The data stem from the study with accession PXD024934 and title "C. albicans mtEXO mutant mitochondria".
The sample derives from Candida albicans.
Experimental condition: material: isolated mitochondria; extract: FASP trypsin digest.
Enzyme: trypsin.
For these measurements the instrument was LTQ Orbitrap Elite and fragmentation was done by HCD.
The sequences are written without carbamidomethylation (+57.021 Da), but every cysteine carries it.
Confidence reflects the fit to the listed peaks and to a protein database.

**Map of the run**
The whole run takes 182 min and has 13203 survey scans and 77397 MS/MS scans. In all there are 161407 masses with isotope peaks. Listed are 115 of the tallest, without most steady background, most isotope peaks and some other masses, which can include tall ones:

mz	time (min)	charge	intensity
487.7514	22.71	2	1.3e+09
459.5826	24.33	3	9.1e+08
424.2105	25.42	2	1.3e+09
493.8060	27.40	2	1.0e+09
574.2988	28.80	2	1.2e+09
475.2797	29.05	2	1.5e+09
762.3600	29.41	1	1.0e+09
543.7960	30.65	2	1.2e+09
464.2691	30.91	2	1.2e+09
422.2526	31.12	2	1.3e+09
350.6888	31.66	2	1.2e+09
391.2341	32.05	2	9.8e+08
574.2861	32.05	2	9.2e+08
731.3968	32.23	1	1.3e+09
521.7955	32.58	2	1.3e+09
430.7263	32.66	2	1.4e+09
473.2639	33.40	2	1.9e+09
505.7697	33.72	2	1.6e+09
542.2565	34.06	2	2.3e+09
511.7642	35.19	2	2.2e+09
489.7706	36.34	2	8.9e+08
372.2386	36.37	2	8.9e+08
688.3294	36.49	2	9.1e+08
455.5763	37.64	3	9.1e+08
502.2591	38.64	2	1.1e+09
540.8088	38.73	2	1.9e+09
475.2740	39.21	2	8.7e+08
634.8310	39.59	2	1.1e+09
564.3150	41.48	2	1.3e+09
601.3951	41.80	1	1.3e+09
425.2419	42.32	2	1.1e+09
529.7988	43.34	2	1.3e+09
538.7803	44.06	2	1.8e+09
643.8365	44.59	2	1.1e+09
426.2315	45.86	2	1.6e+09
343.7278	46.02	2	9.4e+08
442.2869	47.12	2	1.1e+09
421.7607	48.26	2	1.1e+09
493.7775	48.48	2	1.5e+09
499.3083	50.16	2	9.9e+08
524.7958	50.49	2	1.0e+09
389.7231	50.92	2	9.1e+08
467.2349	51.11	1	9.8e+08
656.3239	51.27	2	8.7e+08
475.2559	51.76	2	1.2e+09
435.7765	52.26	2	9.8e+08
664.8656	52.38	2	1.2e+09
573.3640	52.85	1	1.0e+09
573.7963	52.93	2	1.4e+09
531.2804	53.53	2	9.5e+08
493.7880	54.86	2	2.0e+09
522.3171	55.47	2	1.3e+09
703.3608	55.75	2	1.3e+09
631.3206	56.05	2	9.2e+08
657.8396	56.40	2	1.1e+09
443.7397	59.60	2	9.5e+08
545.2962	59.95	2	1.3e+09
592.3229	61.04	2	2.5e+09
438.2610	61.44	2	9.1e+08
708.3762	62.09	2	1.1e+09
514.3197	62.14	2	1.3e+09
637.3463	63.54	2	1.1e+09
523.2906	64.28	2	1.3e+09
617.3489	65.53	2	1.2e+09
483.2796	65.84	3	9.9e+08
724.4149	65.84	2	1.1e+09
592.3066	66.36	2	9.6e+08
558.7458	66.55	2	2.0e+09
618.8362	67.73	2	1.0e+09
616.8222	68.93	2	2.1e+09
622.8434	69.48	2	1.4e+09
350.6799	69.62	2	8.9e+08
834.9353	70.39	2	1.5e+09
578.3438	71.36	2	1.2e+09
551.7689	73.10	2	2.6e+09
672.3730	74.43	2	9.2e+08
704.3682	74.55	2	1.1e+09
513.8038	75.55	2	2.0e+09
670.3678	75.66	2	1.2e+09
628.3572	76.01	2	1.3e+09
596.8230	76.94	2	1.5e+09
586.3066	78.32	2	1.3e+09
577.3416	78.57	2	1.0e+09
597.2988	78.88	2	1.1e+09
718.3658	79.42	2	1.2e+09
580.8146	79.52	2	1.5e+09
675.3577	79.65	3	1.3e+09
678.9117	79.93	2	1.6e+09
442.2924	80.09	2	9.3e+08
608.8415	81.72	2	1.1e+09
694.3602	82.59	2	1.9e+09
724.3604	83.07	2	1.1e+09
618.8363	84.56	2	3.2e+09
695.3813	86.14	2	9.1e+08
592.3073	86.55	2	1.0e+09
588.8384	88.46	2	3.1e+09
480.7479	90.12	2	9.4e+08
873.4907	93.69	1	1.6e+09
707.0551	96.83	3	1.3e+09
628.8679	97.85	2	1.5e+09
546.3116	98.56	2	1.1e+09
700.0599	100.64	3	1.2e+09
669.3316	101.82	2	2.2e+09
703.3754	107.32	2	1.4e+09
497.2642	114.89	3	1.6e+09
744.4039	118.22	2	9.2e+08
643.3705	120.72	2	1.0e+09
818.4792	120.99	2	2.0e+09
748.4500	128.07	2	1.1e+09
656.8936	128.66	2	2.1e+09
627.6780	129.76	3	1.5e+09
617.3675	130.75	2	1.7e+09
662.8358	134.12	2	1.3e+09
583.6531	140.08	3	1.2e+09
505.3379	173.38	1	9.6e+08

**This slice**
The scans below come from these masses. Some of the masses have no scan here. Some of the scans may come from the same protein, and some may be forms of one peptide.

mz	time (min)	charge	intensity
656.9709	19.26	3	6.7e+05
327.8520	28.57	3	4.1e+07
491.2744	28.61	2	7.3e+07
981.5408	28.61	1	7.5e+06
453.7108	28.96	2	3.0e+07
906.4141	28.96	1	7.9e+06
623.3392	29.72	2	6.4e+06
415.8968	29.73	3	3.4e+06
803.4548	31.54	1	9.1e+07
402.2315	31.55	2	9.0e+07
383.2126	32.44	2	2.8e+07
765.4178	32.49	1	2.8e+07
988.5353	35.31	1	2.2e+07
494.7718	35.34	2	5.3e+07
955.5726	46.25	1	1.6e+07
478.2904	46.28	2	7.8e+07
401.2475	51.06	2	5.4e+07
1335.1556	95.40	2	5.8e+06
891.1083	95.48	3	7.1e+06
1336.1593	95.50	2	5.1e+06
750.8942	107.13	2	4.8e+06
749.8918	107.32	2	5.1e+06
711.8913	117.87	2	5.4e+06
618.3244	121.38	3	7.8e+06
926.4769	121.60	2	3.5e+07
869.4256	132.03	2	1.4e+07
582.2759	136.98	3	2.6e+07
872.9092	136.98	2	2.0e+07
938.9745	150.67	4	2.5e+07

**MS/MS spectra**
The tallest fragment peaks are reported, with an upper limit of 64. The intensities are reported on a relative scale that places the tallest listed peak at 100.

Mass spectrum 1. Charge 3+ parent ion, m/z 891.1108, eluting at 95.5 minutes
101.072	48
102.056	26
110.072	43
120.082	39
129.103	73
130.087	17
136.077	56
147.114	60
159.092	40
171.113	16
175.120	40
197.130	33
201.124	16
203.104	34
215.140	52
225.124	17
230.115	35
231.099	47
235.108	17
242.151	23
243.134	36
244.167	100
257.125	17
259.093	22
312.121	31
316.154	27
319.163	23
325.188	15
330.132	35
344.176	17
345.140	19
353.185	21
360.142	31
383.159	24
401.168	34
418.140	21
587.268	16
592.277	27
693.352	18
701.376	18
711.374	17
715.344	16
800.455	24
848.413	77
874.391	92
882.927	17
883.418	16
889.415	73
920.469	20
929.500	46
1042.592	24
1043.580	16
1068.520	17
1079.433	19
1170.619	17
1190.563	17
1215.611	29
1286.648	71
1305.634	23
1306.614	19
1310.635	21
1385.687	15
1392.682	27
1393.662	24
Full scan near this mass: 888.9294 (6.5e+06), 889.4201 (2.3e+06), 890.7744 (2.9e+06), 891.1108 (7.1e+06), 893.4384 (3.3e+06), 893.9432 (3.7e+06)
Plausible peptides:
#1 EITQDEGENNQLQQIEVETQVPK at M+2: strong
Annotated peaks: 101.072 (immonium Q), 102.056 (a1), 129.103 (y1-H2O), 130.087 (y1-NH3), 147.114 (y1), 215.140 (a2), 225.124 (b2-H2O), 243.134 (b2), 244.167 (y2), 325.188 (int QVP), 344.176 (b3), 345.140 (int TQD), 587.268 (b5), 701.376 (y6), 800.455 (y7), 929.500 (y8), 1042.592 (y9), 1170.619 (y10)

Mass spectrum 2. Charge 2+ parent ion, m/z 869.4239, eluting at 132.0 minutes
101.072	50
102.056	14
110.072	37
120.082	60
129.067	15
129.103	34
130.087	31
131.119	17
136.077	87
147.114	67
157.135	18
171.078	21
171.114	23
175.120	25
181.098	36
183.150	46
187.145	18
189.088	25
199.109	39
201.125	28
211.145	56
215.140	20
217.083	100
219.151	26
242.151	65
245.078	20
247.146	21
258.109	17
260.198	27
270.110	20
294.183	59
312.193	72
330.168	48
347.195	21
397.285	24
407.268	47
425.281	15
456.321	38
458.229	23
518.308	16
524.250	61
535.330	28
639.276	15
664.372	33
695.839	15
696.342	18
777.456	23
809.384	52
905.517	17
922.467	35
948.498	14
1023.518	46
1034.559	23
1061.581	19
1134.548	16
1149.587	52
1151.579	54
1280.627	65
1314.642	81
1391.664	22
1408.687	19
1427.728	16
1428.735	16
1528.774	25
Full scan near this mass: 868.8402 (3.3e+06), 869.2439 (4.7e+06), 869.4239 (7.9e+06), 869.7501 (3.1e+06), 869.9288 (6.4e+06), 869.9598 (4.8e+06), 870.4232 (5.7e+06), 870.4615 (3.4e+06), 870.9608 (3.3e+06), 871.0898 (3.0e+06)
Plausible peptides:
#1 TDIQMDEQLEQFLK: very strong
Annotated peaks: 101.072 (immonium Q), 102.056 (immonium E), 120.082 (immonium F), 129.103 (y1-H2O), 130.087 (y1-NH3), 147.114 (y1), 189.088 (a2), 217.083 (b2), 260.198 (y2), 330.168 (b3), 407.268 (y3), 458.229 (b4), 535.330 (y4), 664.372 (y5), 695.839 (y11-H2O++), 696.342 (y11-H2O++ isotope), 777.456 (y6), 905.517 (y7), 1034.559 (y8), 1149.587 (y9), 1280.627 (y10), 1391.664 (y11-NH3), 1408.687 (y11)
Likely also present: LPTIYQTLGLDYGER/2 at m/z 869.96, with 175.120 (y1), 211.145 (b2), 312.193 (b3), 425.281 (b4), 524.250 (y4), 639.276 (y5), 809.384 (y7), 922.467 (y8), 1023.518 (y9), 1151.579 (y10), 1314.642 (y11), 1427.728 (y12), 1528.774 (y13)

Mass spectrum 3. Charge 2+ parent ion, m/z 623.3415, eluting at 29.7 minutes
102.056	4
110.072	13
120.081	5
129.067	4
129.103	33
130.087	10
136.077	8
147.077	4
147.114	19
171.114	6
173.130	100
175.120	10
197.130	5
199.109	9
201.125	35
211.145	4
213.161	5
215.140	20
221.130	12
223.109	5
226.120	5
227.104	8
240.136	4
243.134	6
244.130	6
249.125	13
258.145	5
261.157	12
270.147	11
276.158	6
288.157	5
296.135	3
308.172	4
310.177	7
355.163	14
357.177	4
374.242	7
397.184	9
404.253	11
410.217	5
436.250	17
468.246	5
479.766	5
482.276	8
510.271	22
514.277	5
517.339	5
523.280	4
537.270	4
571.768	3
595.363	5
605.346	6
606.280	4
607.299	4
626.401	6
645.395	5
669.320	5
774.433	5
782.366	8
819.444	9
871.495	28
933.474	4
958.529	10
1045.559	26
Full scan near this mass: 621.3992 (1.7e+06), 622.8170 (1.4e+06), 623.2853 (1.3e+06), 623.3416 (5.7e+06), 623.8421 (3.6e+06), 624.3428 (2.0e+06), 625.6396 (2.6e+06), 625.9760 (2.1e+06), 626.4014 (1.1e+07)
Plausible peptides:
#1 SLSSPEQIKEK: very strong
Annotated peaks: 102.056 (immonium E), 129.103 (y1-H2O), 130.087 (y1-NH3), 147.114 (y1), 173.130 (a2), 199.109 (int PE-CO), 201.125 (b2), 227.104 (int PE), 258.145 (y2-H2O), 270.147 (b3-H2O), 276.158 (y2), 288.157 (b3), 355.163 (int PEQ), 357.177 (b4-H2O), 404.253 (y3), 436.250 (y7++), 468.246 (int PEQI), 479.766 (y8++), 514.277 (y9-H2O++), 517.339 (y4), 523.280 (y9++), 645.395 (y5), 774.433 (y6), 871.495 (y7), 958.529 (y8), 1045.559 (y9)

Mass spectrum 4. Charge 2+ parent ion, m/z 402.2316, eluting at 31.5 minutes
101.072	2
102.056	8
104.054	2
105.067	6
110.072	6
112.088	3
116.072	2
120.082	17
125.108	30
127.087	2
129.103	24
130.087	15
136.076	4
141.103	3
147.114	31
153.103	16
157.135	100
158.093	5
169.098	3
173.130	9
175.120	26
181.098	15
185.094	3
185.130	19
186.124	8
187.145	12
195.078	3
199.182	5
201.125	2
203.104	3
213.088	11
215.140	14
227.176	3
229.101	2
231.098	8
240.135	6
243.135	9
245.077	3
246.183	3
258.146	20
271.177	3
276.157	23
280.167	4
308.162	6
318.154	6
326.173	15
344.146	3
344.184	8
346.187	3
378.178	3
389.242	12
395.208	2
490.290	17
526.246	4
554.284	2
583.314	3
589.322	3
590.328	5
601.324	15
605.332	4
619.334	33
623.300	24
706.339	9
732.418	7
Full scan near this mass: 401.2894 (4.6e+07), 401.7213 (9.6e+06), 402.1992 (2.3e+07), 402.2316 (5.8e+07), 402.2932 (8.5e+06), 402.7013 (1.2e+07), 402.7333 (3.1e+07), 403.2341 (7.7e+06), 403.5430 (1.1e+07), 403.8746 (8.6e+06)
Plausible peptides:
#1 ALETLEK: very strong
Annotated peaks: 102.056 (immonium E), 129.103 (y1-H2O), 130.087 (y1-NH3), 147.114 (y1), 157.135 (a2), 185.130 (b2), 187.145 (int TL-CO), 203.104 (int ET-CO), 213.088 (int ET-H2O), 215.140 (int TL), 231.098 (int ET), 243.135 (int LE), 258.146 (y2-H2O), 276.157 (y2), 326.173 (int LET-H2O), 344.184 (int LET), 389.242 (y3), 490.290 (y4), 601.324 (y5-H2O), 619.334 (y5), 732.418 (y6)

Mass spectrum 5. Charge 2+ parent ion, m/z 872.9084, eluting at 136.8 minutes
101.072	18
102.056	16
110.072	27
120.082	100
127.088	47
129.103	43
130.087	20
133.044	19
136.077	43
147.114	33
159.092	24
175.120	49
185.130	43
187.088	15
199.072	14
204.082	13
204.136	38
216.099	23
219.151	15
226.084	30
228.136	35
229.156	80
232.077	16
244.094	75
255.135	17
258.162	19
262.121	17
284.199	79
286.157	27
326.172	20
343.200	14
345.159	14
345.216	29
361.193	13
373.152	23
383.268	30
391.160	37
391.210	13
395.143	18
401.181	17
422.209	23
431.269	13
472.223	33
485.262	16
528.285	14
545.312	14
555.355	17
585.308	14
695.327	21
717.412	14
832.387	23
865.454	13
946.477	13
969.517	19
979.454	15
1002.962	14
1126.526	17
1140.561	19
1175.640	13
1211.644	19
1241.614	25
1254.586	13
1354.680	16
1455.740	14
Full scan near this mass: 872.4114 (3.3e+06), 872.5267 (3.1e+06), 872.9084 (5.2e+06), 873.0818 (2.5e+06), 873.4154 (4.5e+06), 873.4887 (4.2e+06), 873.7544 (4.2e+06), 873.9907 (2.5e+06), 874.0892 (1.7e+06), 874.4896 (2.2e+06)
Plausible peptides:
#1 ENFVQFFHCISMGK at M+1: very strong
Annotated peaks: 101.072 (immonium Q), 102.056 (a1), 110.072 (immonium H), 120.082 (immonium F), 129.103 (y1-H2O), 130.087 (y1-NH3), 133.044 (immonium C(cam)), 147.114 (y1), 204.136 (y2), 216.099 (a2), 226.084 (b2-H2O), 244.094 (b2), 361.193 (int NFV), 373.152 (b3-H2O), 391.160 (b3), 422.209 (y4), 472.223 (b4-H2O), 695.327 (y6), 832.387 (y7), 979.454 (y8), 1126.526 (y9), 1254.586 (y10)

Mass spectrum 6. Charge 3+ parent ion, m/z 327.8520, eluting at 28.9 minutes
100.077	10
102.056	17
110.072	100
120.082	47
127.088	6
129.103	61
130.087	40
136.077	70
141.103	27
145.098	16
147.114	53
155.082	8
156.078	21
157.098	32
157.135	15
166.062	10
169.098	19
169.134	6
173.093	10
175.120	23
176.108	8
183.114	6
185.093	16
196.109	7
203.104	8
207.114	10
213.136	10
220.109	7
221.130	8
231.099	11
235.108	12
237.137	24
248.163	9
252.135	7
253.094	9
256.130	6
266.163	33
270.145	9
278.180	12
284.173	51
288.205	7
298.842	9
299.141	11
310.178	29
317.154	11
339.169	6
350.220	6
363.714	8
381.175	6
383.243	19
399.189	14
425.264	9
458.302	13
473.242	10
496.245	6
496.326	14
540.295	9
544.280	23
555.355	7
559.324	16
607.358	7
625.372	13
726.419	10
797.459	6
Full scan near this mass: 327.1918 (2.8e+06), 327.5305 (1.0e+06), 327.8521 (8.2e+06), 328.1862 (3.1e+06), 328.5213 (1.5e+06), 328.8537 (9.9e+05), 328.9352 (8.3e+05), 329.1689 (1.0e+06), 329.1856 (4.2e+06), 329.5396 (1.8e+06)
Plausible peptides:
#1 SPATELVHK: very strong
Annotated peaks: 102.056 (immonium E), 110.072 (immonium H), 129.103 (y1-H2O), 130.087 (y1-NH3), 147.114 (y1), 157.098 (a2), 185.093 (b2), 252.135 (int PAT-H2O), 256.130 (b3), 266.163 (y2-H2O), 270.145 (int PAT), 284.173 (y2), 298.842 (y8+++), 339.169 (b4-H2O), 350.220 (int LVH), 363.714 (y6++), 383.243 (y3), 399.189 (int PATE), 496.326 (y4), 607.358 (y5-H2O), 625.372 (y5), 726.419 (y6), 797.459 (y7)

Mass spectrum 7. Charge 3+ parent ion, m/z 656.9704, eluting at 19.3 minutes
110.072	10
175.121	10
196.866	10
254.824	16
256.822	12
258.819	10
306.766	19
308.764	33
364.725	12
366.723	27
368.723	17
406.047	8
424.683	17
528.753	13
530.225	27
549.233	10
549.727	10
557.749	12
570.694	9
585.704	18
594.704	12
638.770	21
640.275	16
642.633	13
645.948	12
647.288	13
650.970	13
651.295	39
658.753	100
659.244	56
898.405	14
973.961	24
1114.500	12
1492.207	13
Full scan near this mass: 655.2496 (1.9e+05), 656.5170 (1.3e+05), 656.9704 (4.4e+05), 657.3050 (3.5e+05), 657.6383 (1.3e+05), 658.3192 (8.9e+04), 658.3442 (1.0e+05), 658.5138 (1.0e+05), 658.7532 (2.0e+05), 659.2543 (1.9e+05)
Plausible peptides: not identified

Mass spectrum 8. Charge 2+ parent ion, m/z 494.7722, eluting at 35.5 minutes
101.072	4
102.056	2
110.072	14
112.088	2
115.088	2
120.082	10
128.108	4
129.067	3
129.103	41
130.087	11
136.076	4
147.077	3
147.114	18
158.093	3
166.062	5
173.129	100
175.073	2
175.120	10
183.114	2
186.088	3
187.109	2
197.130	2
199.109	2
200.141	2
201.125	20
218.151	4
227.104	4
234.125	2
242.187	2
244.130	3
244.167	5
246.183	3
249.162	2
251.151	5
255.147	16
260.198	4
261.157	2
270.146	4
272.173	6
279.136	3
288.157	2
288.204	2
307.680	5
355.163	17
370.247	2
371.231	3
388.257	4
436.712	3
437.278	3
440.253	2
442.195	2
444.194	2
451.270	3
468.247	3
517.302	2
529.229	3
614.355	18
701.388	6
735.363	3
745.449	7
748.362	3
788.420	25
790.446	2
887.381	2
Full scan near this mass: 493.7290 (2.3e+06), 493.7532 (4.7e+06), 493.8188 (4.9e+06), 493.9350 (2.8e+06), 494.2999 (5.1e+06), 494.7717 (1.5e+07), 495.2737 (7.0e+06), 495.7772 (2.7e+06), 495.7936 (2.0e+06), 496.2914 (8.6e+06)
Against scan 3, the neutral mass is about 257.14 Da lighter. Shared peaks include scan 3's b2, b3 and y1. Moved by the same mass, divided by the ion's charge: that scan's y4 to 260.198 (y2 here), y5 to 388.257 (y3 here), y6 to 517.302 (y4 here), y7 to 614.355 (y5 here), y7++ to 307.680 (y5++ here).
Plausible peptides:
#1 SLSSPEQIK: very strong
Annotated peaks: 101.072 (immonium Q), 102.056 (immonium E), 129.103 (y1-H2O), 130.087 (y1-NH3), 147.077 (int SS-CO), 147.114 (y1), 173.129 (a2), 175.073 (int SS), 183.114 (b2-H2O), 199.109 (int PE-CO), 201.125 (b2), 227.104 (int PE), 242.187 (y2-H2O), 260.198 (y2), 270.146 (b3-H2O), 288.157 (b3), 307.680 (y5++), 355.163 (int PEQ), 370.247 (y3-H2O), 371.231 (y3-NH3), 388.257 (y3), 442.195 (int SPEQ), 468.247 (int PEQI), 517.302 (y4), 614.355 (y5), 701.388 (y6), 788.420 (y7)

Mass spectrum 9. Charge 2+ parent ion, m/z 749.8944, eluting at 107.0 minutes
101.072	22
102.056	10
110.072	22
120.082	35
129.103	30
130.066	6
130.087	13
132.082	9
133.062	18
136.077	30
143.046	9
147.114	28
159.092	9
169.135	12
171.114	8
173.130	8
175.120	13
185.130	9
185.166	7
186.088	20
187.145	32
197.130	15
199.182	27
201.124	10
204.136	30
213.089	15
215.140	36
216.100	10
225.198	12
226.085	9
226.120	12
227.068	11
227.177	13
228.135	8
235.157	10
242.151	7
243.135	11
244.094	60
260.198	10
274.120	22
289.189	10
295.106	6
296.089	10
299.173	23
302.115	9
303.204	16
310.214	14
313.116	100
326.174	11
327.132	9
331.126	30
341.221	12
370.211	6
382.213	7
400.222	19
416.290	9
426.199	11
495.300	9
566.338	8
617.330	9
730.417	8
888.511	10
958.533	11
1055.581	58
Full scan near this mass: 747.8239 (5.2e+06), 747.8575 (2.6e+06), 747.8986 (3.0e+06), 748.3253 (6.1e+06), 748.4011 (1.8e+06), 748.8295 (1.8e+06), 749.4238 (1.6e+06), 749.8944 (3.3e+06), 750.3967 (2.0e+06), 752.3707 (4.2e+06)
Plausible peptides:
#1 DQSIPDIINENIK: very strong
Annotated peaks: 101.072 (immonium Q), 102.056 (immonium E), 129.103 (y1-H2O), 130.087 (y1-NH3), 147.114 (y1), 216.100 (a2), 226.085 (b2-H2O), 227.068 (b2-NH3), 244.094 (b2), 260.198 (y2), 313.116 (b3-H2O), 326.174 (int IPD), 331.126 (b3), 341.221 (int IIN), 426.199 (b4-H2O), 617.330 (y5), 730.417 (y6), 958.533 (y8), 1055.581 (y9)

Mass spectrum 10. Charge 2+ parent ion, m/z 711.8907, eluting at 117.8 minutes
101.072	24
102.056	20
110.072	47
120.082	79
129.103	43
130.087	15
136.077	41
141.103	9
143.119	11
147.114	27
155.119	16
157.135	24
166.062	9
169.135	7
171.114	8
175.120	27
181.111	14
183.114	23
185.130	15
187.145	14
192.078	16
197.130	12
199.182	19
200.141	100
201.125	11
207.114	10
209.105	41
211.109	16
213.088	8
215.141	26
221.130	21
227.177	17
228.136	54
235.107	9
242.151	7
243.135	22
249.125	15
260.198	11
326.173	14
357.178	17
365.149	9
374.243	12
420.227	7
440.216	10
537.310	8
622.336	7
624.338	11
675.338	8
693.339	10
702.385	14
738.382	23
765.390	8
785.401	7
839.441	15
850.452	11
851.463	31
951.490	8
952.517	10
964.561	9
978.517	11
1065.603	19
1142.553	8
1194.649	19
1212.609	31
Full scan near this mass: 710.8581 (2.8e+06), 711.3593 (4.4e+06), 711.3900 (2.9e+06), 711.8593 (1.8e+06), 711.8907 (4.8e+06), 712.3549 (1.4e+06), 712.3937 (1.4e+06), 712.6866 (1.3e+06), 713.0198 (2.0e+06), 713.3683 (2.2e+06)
Plausible peptides:
#1 NLETLINSYNLK at M+1: very strong
Annotated peaks: 102.056 (immonium E), 129.103 (y1-H2O), 130.087 (y1-NH3), 136.077 (immonium Y), 147.114 (y1), 200.141 (a2), 211.109 (b2-NH3), 228.136 (b2), 260.198 (y2), 357.178 (b3), 365.149 (int NSY), 374.243 (y3), 440.216 (b4-H2O), 537.310 (y4), 624.338 (y5), 702.385 (precursor-H2O++), 738.382 (y6), 851.463 (y7), 964.561 (y8), 1065.603 (y9), 1194.649 (y10)

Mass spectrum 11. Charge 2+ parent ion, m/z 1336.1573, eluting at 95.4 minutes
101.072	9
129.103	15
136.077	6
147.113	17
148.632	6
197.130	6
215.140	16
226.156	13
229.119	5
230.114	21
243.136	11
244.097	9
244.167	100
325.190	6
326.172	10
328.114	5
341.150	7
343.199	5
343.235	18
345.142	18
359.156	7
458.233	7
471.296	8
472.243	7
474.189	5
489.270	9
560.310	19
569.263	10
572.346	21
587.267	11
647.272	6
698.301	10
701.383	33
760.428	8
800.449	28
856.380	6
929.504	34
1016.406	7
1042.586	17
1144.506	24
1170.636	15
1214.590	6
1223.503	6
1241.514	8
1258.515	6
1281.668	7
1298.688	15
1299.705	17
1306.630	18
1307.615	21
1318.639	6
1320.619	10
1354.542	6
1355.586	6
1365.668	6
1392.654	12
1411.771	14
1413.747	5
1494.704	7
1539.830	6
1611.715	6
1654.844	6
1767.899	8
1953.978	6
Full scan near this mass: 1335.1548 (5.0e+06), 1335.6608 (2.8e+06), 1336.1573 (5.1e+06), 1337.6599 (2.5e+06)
Plausible peptides:
#1 EITQDEGENNQLQQIEVETQVPK at M+2: very strong
Annotated peaks: 101.072 (immonium Q), 129.103 (y1-H2O), 147.113 (y1), 197.130 (int VP), 215.140 (a2), 226.156 (y2-H2O), 229.119 (int EV), 230.114 (int TQ), 243.136 (b2), 244.167 (y2), 325.190 (int QVP), 326.172 (b3-H2O), 343.199 (int ITQ), 343.235 (y3), 345.142 (int TQD), 359.156 (int ETQ), 471.296 (y4), 472.243 (b4), 569.263 (b5-H2O), 572.346 (y5), 587.267 (b5), 698.301 (b6-H2O), 701.383 (y6), 800.449 (y7), 929.504 (y8), 1016.406 (b9), 1042.586 (y9), 1170.636 (y10), 1241.514 (b11-NH3), 1258.515 (b11), 1281.668 (y11-NH3), 1298.688 (y11), 1411.771 (y12), 1539.830 (y13), 1767.899 (y15), 1953.978 (y17)

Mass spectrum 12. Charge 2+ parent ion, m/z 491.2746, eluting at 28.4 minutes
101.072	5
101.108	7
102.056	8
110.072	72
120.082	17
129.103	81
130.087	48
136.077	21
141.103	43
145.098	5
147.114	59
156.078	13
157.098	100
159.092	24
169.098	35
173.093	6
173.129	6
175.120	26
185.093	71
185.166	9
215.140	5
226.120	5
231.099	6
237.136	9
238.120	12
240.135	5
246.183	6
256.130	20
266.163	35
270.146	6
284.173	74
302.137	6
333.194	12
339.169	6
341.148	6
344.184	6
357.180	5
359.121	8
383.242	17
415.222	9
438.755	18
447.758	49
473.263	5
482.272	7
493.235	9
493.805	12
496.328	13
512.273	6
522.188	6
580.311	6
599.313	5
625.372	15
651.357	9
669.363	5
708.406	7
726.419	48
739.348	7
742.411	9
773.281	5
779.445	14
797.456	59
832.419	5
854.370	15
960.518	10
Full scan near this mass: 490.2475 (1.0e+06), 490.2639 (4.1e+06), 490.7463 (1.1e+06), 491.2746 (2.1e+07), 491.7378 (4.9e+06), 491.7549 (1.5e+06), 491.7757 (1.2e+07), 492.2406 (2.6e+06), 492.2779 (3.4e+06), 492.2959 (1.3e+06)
Same neutral mass as scan 6, in a different charge state and at about the same time. Recurring here: scan 6's b3, y1, y2, y3, y4, y5, y6 and y7.
Plausible peptides:
#1 SPATELVHK: very strong
Annotated peaks: 101.108 (immonium K), 102.056 (immonium E), 110.072 (immonium H), 129.103 (y1-H2O), 130.087 (y1-NH3), 141.103 (int PA-CO), 145.098 (int AT-CO), 147.114 (y1), 157.098 (a2), 169.098 (int PA), 173.093 (int AT), 185.093 (b2), 231.099 (int TE), 237.136 (int VH), 238.120 (b3-H2O), 256.130 (b3), 266.163 (y2-H2O), 270.146 (int PAT), 284.173 (y2), 302.137 (int ATE), 339.169 (b4-H2O), 344.184 (int TEL), 357.180 (b4), 383.242 (y3), 415.222 (int ATEL), 438.755 (y8-H2O++), 447.758 (y8++), 482.272 (precursor-H2O++), 496.328 (y4), 512.273 (int PATEL), 599.313 (b6), 625.372 (y5), 708.406 (y6-H2O), 726.419 (y6), 779.445 (y7-H2O), 797.456 (y7)

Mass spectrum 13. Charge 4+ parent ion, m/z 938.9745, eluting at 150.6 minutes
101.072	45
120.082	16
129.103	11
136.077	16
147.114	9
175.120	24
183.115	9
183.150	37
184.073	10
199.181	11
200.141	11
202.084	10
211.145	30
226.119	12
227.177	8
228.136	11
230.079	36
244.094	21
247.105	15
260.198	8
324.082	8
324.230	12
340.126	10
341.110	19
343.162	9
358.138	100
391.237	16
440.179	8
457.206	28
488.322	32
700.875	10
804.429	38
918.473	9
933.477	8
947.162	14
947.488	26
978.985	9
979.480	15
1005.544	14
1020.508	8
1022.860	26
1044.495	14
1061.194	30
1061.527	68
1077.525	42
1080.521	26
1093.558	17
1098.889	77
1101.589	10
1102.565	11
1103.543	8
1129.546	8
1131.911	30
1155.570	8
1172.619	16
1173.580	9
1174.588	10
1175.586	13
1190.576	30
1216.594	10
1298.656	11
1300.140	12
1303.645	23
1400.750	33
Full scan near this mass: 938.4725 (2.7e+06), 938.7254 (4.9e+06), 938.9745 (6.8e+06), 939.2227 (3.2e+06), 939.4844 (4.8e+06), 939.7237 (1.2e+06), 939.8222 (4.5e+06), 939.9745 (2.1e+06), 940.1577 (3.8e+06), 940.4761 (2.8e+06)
Plausible peptides:
#1 NDQVLDNLSRPQLVAMCNYMNLRPFGTDSILR at M+2: strong
Annotated peaks: 101.072 (immonium Q), 120.082 (immonium F), 136.077 (immonium Y), 175.120 (y1), 199.181 (int IL-CO), 200.141 (int QV-CO), 202.084 (a2), 226.119 (int PQ), 227.177 (int IL), 228.136 (int QV), 230.079 (b2), 244.094 (int DQ), 340.126 (b3-H2O), 341.110 (b3-NH3), 343.162 (int DQV), 358.138 (b3), 440.179 (b4-NH3), 457.206 (b4), 488.322 (y4), 947.162 (y24+++), 978.985 (y16++), 979.480 (y16++ isotope), 1005.544 (y9), 1022.860 (y26+++), 1044.495 (y17++), 1061.194 (y27+++), 1061.527 (y27+++ isotope), 1098.889 (y28+++), 1129.546 (y19++), 1131.911 (y29+++), 1155.570 (b10), 1174.588 (y30+++), 1298.656 (y22++)

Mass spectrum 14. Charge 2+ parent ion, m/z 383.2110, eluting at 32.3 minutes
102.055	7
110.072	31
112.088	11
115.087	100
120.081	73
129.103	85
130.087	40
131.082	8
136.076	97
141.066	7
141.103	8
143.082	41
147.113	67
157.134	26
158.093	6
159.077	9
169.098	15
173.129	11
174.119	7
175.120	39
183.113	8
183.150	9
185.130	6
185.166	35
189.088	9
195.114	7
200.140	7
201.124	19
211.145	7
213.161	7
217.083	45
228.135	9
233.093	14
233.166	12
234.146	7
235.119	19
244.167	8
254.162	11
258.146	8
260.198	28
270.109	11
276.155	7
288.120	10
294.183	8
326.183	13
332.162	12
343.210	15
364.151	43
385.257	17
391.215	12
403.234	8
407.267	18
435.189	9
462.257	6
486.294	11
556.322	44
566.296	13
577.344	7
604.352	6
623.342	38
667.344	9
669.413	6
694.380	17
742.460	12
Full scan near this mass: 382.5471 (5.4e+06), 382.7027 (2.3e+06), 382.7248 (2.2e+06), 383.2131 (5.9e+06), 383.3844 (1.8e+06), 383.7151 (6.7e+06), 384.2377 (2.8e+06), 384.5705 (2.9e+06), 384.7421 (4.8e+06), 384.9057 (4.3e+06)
Plausible peptides:
#1 AASEFIK: strong
Annotated peaks: 102.055 (immonium E), 115.087 (a2), 120.081 (immonium F), 129.103 (y1-H2O), 130.087 (y1-NH3), 143.082 (b2), 147.113 (y1), 260.198 (y2), 270.109 (int ASE-H2O), 288.120 (int ASE), 364.151 (int SEF), 407.267 (y3), 435.189 (int ASEF), 623.342 (y5), 694.380 (y6)

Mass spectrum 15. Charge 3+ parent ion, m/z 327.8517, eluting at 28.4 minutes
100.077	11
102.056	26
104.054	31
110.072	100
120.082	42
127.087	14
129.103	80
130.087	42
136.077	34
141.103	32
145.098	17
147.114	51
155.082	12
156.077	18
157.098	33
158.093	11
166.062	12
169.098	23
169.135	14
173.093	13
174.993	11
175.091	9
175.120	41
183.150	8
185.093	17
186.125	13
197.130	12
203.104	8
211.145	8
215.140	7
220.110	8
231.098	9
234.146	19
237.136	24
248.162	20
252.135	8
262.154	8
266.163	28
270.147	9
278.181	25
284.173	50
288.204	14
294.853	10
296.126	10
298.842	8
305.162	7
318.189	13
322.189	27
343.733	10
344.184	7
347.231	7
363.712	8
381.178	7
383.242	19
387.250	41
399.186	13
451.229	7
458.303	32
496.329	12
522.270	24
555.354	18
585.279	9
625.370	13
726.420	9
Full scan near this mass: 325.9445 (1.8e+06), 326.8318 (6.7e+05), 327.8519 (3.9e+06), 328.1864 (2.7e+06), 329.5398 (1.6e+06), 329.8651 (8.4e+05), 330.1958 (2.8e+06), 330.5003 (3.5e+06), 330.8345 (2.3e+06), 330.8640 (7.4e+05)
The same precursor as scan 6. Shared peaks include scan 6's y1, y2, y3, y4, y5, y6, y6++ and y8+++.
Plausible peptides:
#1 SPATELVHK: very strong
Annotated peaks: 102.056 (immonium E), 110.072 (immonium H), 129.103 (y1-H2O), 130.087 (y1-NH3), 147.114 (y1), 157.098 (a2), 185.093 (b2), 252.135 (int PAT-H2O), 266.163 (y2-H2O), 270.147 (int PAT), 284.173 (y2), 298.842 (y8+++), 344.184 (int TEL), 363.712 (y6++), 383.242 (y3), 496.329 (y4), 625.370 (y5), 726.420 (y6)

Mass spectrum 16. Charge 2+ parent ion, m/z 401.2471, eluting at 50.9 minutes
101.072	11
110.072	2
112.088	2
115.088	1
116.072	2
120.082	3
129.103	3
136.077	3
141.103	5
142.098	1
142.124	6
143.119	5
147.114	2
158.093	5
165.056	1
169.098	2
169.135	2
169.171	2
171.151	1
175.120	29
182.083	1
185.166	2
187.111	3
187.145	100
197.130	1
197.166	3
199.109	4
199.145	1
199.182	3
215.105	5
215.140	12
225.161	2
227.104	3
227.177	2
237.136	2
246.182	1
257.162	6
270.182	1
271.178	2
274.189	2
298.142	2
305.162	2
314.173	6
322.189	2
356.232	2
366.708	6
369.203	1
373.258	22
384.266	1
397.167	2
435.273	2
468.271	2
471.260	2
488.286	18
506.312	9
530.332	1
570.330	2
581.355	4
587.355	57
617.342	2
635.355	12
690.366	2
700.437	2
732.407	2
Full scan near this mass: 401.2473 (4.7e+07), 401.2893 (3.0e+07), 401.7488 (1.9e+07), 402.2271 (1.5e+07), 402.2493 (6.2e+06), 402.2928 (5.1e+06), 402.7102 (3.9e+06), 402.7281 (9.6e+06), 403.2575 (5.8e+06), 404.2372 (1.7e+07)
Plausible peptides:
#1 TIVDVVR: very strong
Annotated peaks: 112.088 (immonium R-NH3), 158.093 (y1-NH3), 171.151 (int VV-CO), 175.120 (y1), 187.145 (a2), 197.130 (b2-H2O), 199.145 (int VV), 215.105 (int VD), 215.140 (b2), 257.162 (y2-NH3), 274.189 (y2), 314.173 (int VDV), 356.232 (y3-NH3), 373.258 (y3), 471.260 (y4-NH3), 488.286 (y4), 570.330 (y5-NH3), 587.355 (y5), 700.437 (y6)

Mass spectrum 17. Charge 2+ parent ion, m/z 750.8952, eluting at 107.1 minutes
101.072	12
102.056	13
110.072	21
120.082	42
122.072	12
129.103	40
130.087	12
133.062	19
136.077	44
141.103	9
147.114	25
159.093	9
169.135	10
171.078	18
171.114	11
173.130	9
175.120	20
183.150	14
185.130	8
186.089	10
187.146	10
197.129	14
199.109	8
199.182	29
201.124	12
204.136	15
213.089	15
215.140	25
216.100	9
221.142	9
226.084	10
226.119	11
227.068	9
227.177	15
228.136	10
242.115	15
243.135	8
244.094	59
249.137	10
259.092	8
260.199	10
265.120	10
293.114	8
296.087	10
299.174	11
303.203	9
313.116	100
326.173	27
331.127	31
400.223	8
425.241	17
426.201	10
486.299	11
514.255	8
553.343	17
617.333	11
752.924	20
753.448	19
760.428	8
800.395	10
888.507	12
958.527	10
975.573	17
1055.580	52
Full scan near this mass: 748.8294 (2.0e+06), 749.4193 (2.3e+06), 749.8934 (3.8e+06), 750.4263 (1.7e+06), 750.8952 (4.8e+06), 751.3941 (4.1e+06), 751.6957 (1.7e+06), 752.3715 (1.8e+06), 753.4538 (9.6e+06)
Plausible peptides:
#1 DQSIPDIINENIK at M+2: very strong
Annotated peaks: 101.072 (immonium Q), 102.056 (immonium E), 129.103 (y1-H2O), 130.087 (y1-NH3), 147.114 (y1), 216.100 (a2), 226.084 (b2-H2O), 227.068 (b2-NH3), 244.094 (b2), 260.199 (y2), 313.116 (b3-H2O), 326.173 (int IPD), 331.127 (b3), 426.201 (b4-H2O), 617.333 (y5), 958.527 (y8), 1055.580 (y9)

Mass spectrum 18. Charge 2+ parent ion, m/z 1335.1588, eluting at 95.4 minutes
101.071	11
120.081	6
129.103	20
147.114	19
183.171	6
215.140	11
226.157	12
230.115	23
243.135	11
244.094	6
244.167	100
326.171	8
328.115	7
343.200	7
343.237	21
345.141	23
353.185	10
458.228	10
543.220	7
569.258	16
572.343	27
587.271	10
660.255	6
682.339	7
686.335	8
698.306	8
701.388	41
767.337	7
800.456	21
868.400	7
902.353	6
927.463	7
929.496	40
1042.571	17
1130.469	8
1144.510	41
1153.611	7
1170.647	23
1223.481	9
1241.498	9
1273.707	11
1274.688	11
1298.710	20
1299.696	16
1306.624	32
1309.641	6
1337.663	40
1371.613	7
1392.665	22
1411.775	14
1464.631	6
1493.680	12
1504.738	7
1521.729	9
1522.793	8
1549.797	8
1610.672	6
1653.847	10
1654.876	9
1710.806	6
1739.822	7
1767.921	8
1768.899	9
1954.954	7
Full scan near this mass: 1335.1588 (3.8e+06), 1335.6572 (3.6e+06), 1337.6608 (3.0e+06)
Plausible peptides:
#1 EITQDEGENNQLQQIEVETQVPK: very strong
Annotated peaks: 101.071 (immonium Q), 129.103 (y1-H2O), 147.114 (y1), 215.140 (a2), 226.157 (y2-H2O), 230.115 (int TQ), 243.135 (b2), 244.094 (int QD), 244.167 (y2), 326.171 (b3-H2O), 343.200 (int ITQ), 343.237 (y3), 345.141 (int TQD), 458.228 (int ITQD), 569.258 (b5-H2O), 572.343 (y5), 587.271 (b5), 698.306 (b6-H2O), 701.388 (y6), 800.456 (y7), 929.496 (y8), 1042.571 (y9), 1130.469 (b10), 1153.611 (y10-NH3), 1170.647 (y10), 1241.498 (b11-NH3), 1298.710 (y11), 1371.613 (b12), 1411.775 (y12), 1767.921 (y15)

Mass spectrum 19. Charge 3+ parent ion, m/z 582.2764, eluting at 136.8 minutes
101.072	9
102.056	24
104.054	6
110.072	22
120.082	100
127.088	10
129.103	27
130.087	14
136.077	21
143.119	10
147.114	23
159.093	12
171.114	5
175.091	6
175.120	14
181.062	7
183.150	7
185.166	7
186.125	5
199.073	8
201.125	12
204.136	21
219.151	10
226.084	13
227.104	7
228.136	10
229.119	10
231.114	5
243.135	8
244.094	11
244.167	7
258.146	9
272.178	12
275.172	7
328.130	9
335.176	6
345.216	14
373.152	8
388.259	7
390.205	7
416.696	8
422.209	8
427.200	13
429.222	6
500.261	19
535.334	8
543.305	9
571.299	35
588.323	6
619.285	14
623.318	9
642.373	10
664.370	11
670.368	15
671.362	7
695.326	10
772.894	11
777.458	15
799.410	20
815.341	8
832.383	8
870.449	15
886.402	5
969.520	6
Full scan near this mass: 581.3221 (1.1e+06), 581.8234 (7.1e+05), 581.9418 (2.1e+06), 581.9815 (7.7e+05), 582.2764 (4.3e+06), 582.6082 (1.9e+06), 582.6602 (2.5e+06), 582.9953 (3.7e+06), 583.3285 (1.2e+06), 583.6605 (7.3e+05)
Plausible peptides:
#1 ENFVQFFHCISMGK at M+1: very strong
Annotated peaks: 101.072 (immonium Q), 102.056 (a1), 104.054 (immonium M), 110.072 (immonium H), 120.082 (immonium F), 129.103 (y1-H2O), 130.087 (y1-NH3), 147.114 (y1), 186.125 (y2-H2O), 204.136 (y2), 226.084 (b2-H2O), 244.094 (b2), 335.176 (y3), 373.152 (b3-H2O), 416.696 (y7++), 422.209 (y4), 619.285 (y10-NH3++), 695.326 (y6), 832.383 (y7)

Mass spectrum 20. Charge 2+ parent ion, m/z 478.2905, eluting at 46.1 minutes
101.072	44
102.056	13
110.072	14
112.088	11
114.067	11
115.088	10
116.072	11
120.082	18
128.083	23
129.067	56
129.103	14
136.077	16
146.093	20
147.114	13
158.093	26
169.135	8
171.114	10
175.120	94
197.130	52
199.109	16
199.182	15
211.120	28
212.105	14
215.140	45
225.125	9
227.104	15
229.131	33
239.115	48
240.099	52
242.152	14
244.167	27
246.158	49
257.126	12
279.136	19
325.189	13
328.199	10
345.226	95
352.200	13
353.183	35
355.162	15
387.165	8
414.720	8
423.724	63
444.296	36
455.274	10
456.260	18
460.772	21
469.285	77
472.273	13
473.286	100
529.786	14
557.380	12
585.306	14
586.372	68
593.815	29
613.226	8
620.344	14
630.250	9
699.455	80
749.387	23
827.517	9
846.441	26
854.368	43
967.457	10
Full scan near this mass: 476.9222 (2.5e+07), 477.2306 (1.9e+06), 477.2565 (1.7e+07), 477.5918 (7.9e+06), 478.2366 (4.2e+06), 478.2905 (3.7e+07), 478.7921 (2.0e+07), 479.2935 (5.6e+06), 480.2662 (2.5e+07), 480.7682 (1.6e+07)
Plausible peptides:
#1 QQLIQVAR: very strong
Annotated peaks: 101.072 (a1), 112.088 (immonium R-NH3), 158.093 (y1-NH3), 171.114 (int VA), 175.120 (y1), 229.131 (a2), 239.115 (b2-H2O), 240.099 (b2-NH3), 242.152 (int QL), 246.158 (y2), 257.126 (b2), 328.199 (y3-NH3), 345.226 (y3), 352.200 (b3-H2O), 353.183 (b3-NH3), 455.274 (y4-H2O), 456.260 (y4-NH3), 469.285 (precursor-H2O++), 473.286 (y4), 586.372 (y5), 699.455 (y6), 827.517 (y7)

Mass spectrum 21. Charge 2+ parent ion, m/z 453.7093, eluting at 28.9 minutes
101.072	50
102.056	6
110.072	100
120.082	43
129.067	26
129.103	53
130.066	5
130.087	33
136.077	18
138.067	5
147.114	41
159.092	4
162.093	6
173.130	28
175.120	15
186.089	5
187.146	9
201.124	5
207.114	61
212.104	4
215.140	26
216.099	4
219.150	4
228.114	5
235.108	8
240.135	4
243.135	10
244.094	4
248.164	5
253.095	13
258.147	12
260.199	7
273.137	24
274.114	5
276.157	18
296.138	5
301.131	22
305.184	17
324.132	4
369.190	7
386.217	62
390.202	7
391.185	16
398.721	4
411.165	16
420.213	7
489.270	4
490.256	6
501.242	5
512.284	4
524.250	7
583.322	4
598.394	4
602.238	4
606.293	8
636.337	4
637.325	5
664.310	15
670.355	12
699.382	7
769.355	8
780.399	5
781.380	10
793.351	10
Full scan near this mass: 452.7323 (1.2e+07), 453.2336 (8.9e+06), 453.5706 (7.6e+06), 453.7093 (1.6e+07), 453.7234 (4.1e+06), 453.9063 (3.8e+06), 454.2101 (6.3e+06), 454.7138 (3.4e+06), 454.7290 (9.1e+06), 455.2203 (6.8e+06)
Plausible peptides:
#1 HYWDGTK: very strong
Annotated peaks: 110.072 (immonium H), 129.103 (y1-H2O), 130.087 (y1-NH3), 136.077 (immonium Y), 147.114 (y1), 159.092 (immonium W), 248.164 (y2), 273.137 (a2), 301.131 (b2), 305.184 (y3), 420.213 (y4), 602.238 (b4), 606.293 (y5), 769.355 (y6)
Likely also present: IEYDPNR/2 at m/z 453.72, with 175.120 (y1), 243.135 (b2), 386.217 (y3), 501.242 (y4), 664.310 (y5), 793.351 (y6)

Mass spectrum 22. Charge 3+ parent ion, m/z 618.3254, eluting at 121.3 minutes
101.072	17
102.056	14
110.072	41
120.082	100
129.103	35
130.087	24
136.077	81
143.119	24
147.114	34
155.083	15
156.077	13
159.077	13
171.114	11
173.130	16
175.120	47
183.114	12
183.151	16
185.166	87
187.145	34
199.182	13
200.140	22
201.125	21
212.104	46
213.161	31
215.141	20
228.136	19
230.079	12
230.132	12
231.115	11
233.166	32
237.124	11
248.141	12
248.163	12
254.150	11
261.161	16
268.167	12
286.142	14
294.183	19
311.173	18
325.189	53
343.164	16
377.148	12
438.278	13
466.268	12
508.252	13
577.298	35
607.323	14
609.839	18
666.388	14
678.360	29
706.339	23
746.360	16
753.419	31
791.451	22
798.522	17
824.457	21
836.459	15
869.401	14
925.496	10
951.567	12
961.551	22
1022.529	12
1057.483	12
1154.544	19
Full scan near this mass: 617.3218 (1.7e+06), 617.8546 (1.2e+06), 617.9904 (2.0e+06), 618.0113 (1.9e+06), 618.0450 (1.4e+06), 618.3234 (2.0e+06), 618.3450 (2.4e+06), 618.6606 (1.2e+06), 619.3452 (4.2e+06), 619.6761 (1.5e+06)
Plausible peptides:
#1 IFPNLLPSTYESTVDR at M+1: strong
Annotated peaks: 102.056 (immonium E), 120.082 (immonium F), 136.077 (immonium Y), 175.120 (y1), 233.166 (a2), 237.124 (y4-NH3++), 261.161 (b2), 286.142 (int PST), 325.189 (int PNL), 577.298 (y5), 706.339 (y6), 869.401 (y7), 1057.483 (y9), 1154.544 (y10)

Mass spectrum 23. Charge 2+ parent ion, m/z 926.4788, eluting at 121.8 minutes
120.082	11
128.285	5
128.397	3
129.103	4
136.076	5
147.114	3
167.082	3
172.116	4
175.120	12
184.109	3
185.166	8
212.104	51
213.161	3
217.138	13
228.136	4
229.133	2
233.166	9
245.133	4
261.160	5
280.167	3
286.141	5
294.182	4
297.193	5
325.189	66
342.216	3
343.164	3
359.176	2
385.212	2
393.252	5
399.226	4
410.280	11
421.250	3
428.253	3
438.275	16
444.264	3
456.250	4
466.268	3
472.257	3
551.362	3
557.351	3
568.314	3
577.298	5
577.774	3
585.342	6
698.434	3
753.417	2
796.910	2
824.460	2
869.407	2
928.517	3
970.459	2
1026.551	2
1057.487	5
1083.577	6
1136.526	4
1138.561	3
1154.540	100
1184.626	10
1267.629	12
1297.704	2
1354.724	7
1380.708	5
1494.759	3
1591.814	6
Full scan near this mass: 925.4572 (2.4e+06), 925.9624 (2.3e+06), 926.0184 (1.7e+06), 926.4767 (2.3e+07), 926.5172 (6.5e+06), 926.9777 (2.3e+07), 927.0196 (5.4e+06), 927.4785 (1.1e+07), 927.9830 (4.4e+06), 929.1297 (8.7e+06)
Plausible peptides:
#1 IFPNLLPSTYESTVDR: very strong
Annotated peaks: 120.082 (immonium F), 136.076 (immonium Y), 175.120 (y1), 184.109 (int PN-CO), 212.104 (int PN), 228.136 (int NL), 233.166 (a2), 245.133 (int FP), 261.160 (b2), 286.141 (int PST), 325.189 (int PNL), 359.176 (int FPN), 399.226 (int LPST), 438.275 (int PNLL), 444.264 (a4), 472.257 (b4), 557.351 (a5), 568.314 (b5-NH3), 577.298 (y5), 577.774 (y10++), 585.342 (b5), 698.434 (b6), 869.407 (y7), 970.459 (y8), 1057.487 (y9), 1136.526 (y10-H2O), 1154.540 (y10), 1267.629 (y11), 1380.708 (y12), 1494.759 (y13), 1591.814 (y14)

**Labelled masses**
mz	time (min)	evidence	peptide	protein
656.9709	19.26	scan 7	unknown	-
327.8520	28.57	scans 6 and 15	SPATELVHK	MRS7
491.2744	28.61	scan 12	SPATELVHK	MRS7
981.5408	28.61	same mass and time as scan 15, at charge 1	SPATELVHK	MRS7
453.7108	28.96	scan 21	HYWDGTK	MRS7
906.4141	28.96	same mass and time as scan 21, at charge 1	HYWDGTK	MRS7
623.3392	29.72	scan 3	SLSSPEQIKEK	MRS7
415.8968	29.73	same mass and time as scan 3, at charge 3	SLSSPEQIKEK	MRS7
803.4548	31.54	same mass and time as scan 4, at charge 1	ALETLEK	MRS7
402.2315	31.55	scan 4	ALETLEK	MRS7
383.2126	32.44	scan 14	AASEFIK	MRS7
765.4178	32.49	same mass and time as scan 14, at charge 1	AASEFIK	MRS7
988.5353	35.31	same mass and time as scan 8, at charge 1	SLSSPEQIK	MRS7
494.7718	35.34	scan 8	SLSSPEQIK	MRS7
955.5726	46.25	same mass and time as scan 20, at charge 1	QQLIQVAR	MRS7
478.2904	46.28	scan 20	QQLIQVAR	MRS7
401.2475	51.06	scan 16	TIVDVVR	MRS7
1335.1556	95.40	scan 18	EITQDEGENNQLQQIEVETQVPK	Uncharacterized protein (A0A1D8PFG1)
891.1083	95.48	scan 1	EITQDEGENNQLQQIEVETQVPK at M+2	Uncharacterized protein (A0A1D8PFG1)
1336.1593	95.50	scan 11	EITQDEGENNQLQQIEVETQVPK at M+2	Uncharacterized protein (A0A1D8PFG1)
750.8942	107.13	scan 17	DQSIPDIINENIK at M+2	Uncharacterized protein (A0A1D8PFG1) (or a close relative)
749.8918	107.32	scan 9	DQSIPDIINENIK	Uncharacterized protein (A0A1D8PFG1) (or a close relative)
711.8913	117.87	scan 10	NLETLINSYNLK at M+1	Uncharacterized protein (A0A1D8PFG1)
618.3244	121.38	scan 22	IFPNLLPSTYESTVDR at M+1	MRS7
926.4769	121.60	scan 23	IFPNLLPSTYESTVDR	MRS7
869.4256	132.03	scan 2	TDIQMDEQLEQFLK	Uncharacterized protein (A0A1D8PFG1)
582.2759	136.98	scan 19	ENFVQFFHCISMGK at M+1	MRS7
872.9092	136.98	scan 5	ENFVQFFHCISMGK at M+1	MRS7
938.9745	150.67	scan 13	NDQVLDNLSRPQLVAMCNYMNLRPFGTDSILR at M+2	MRS7

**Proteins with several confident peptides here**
- Scans 1, 2, 9, 10, 11, 17 and 18: 4 peptides of Uncharacterized protein (CAALFM_C112540WA, A0A1D8PFG1). These scans cover residues 69-80 and 118-167 of its 178 residues. 1 of the peptides could also come from a close relative.
- Scans 3, 4, 5, 6, 8, 12, 13, 14, 15, 16, 19, 20, 21, 22 and 23: 11 peptides of Mrs7p (MRS7, A0A1D8PCG9). These scans cover residues 73-99, 118-124, 157-163, 186-201, 214-220, 241-254, 259-266 and 270-301 of its 508 residues.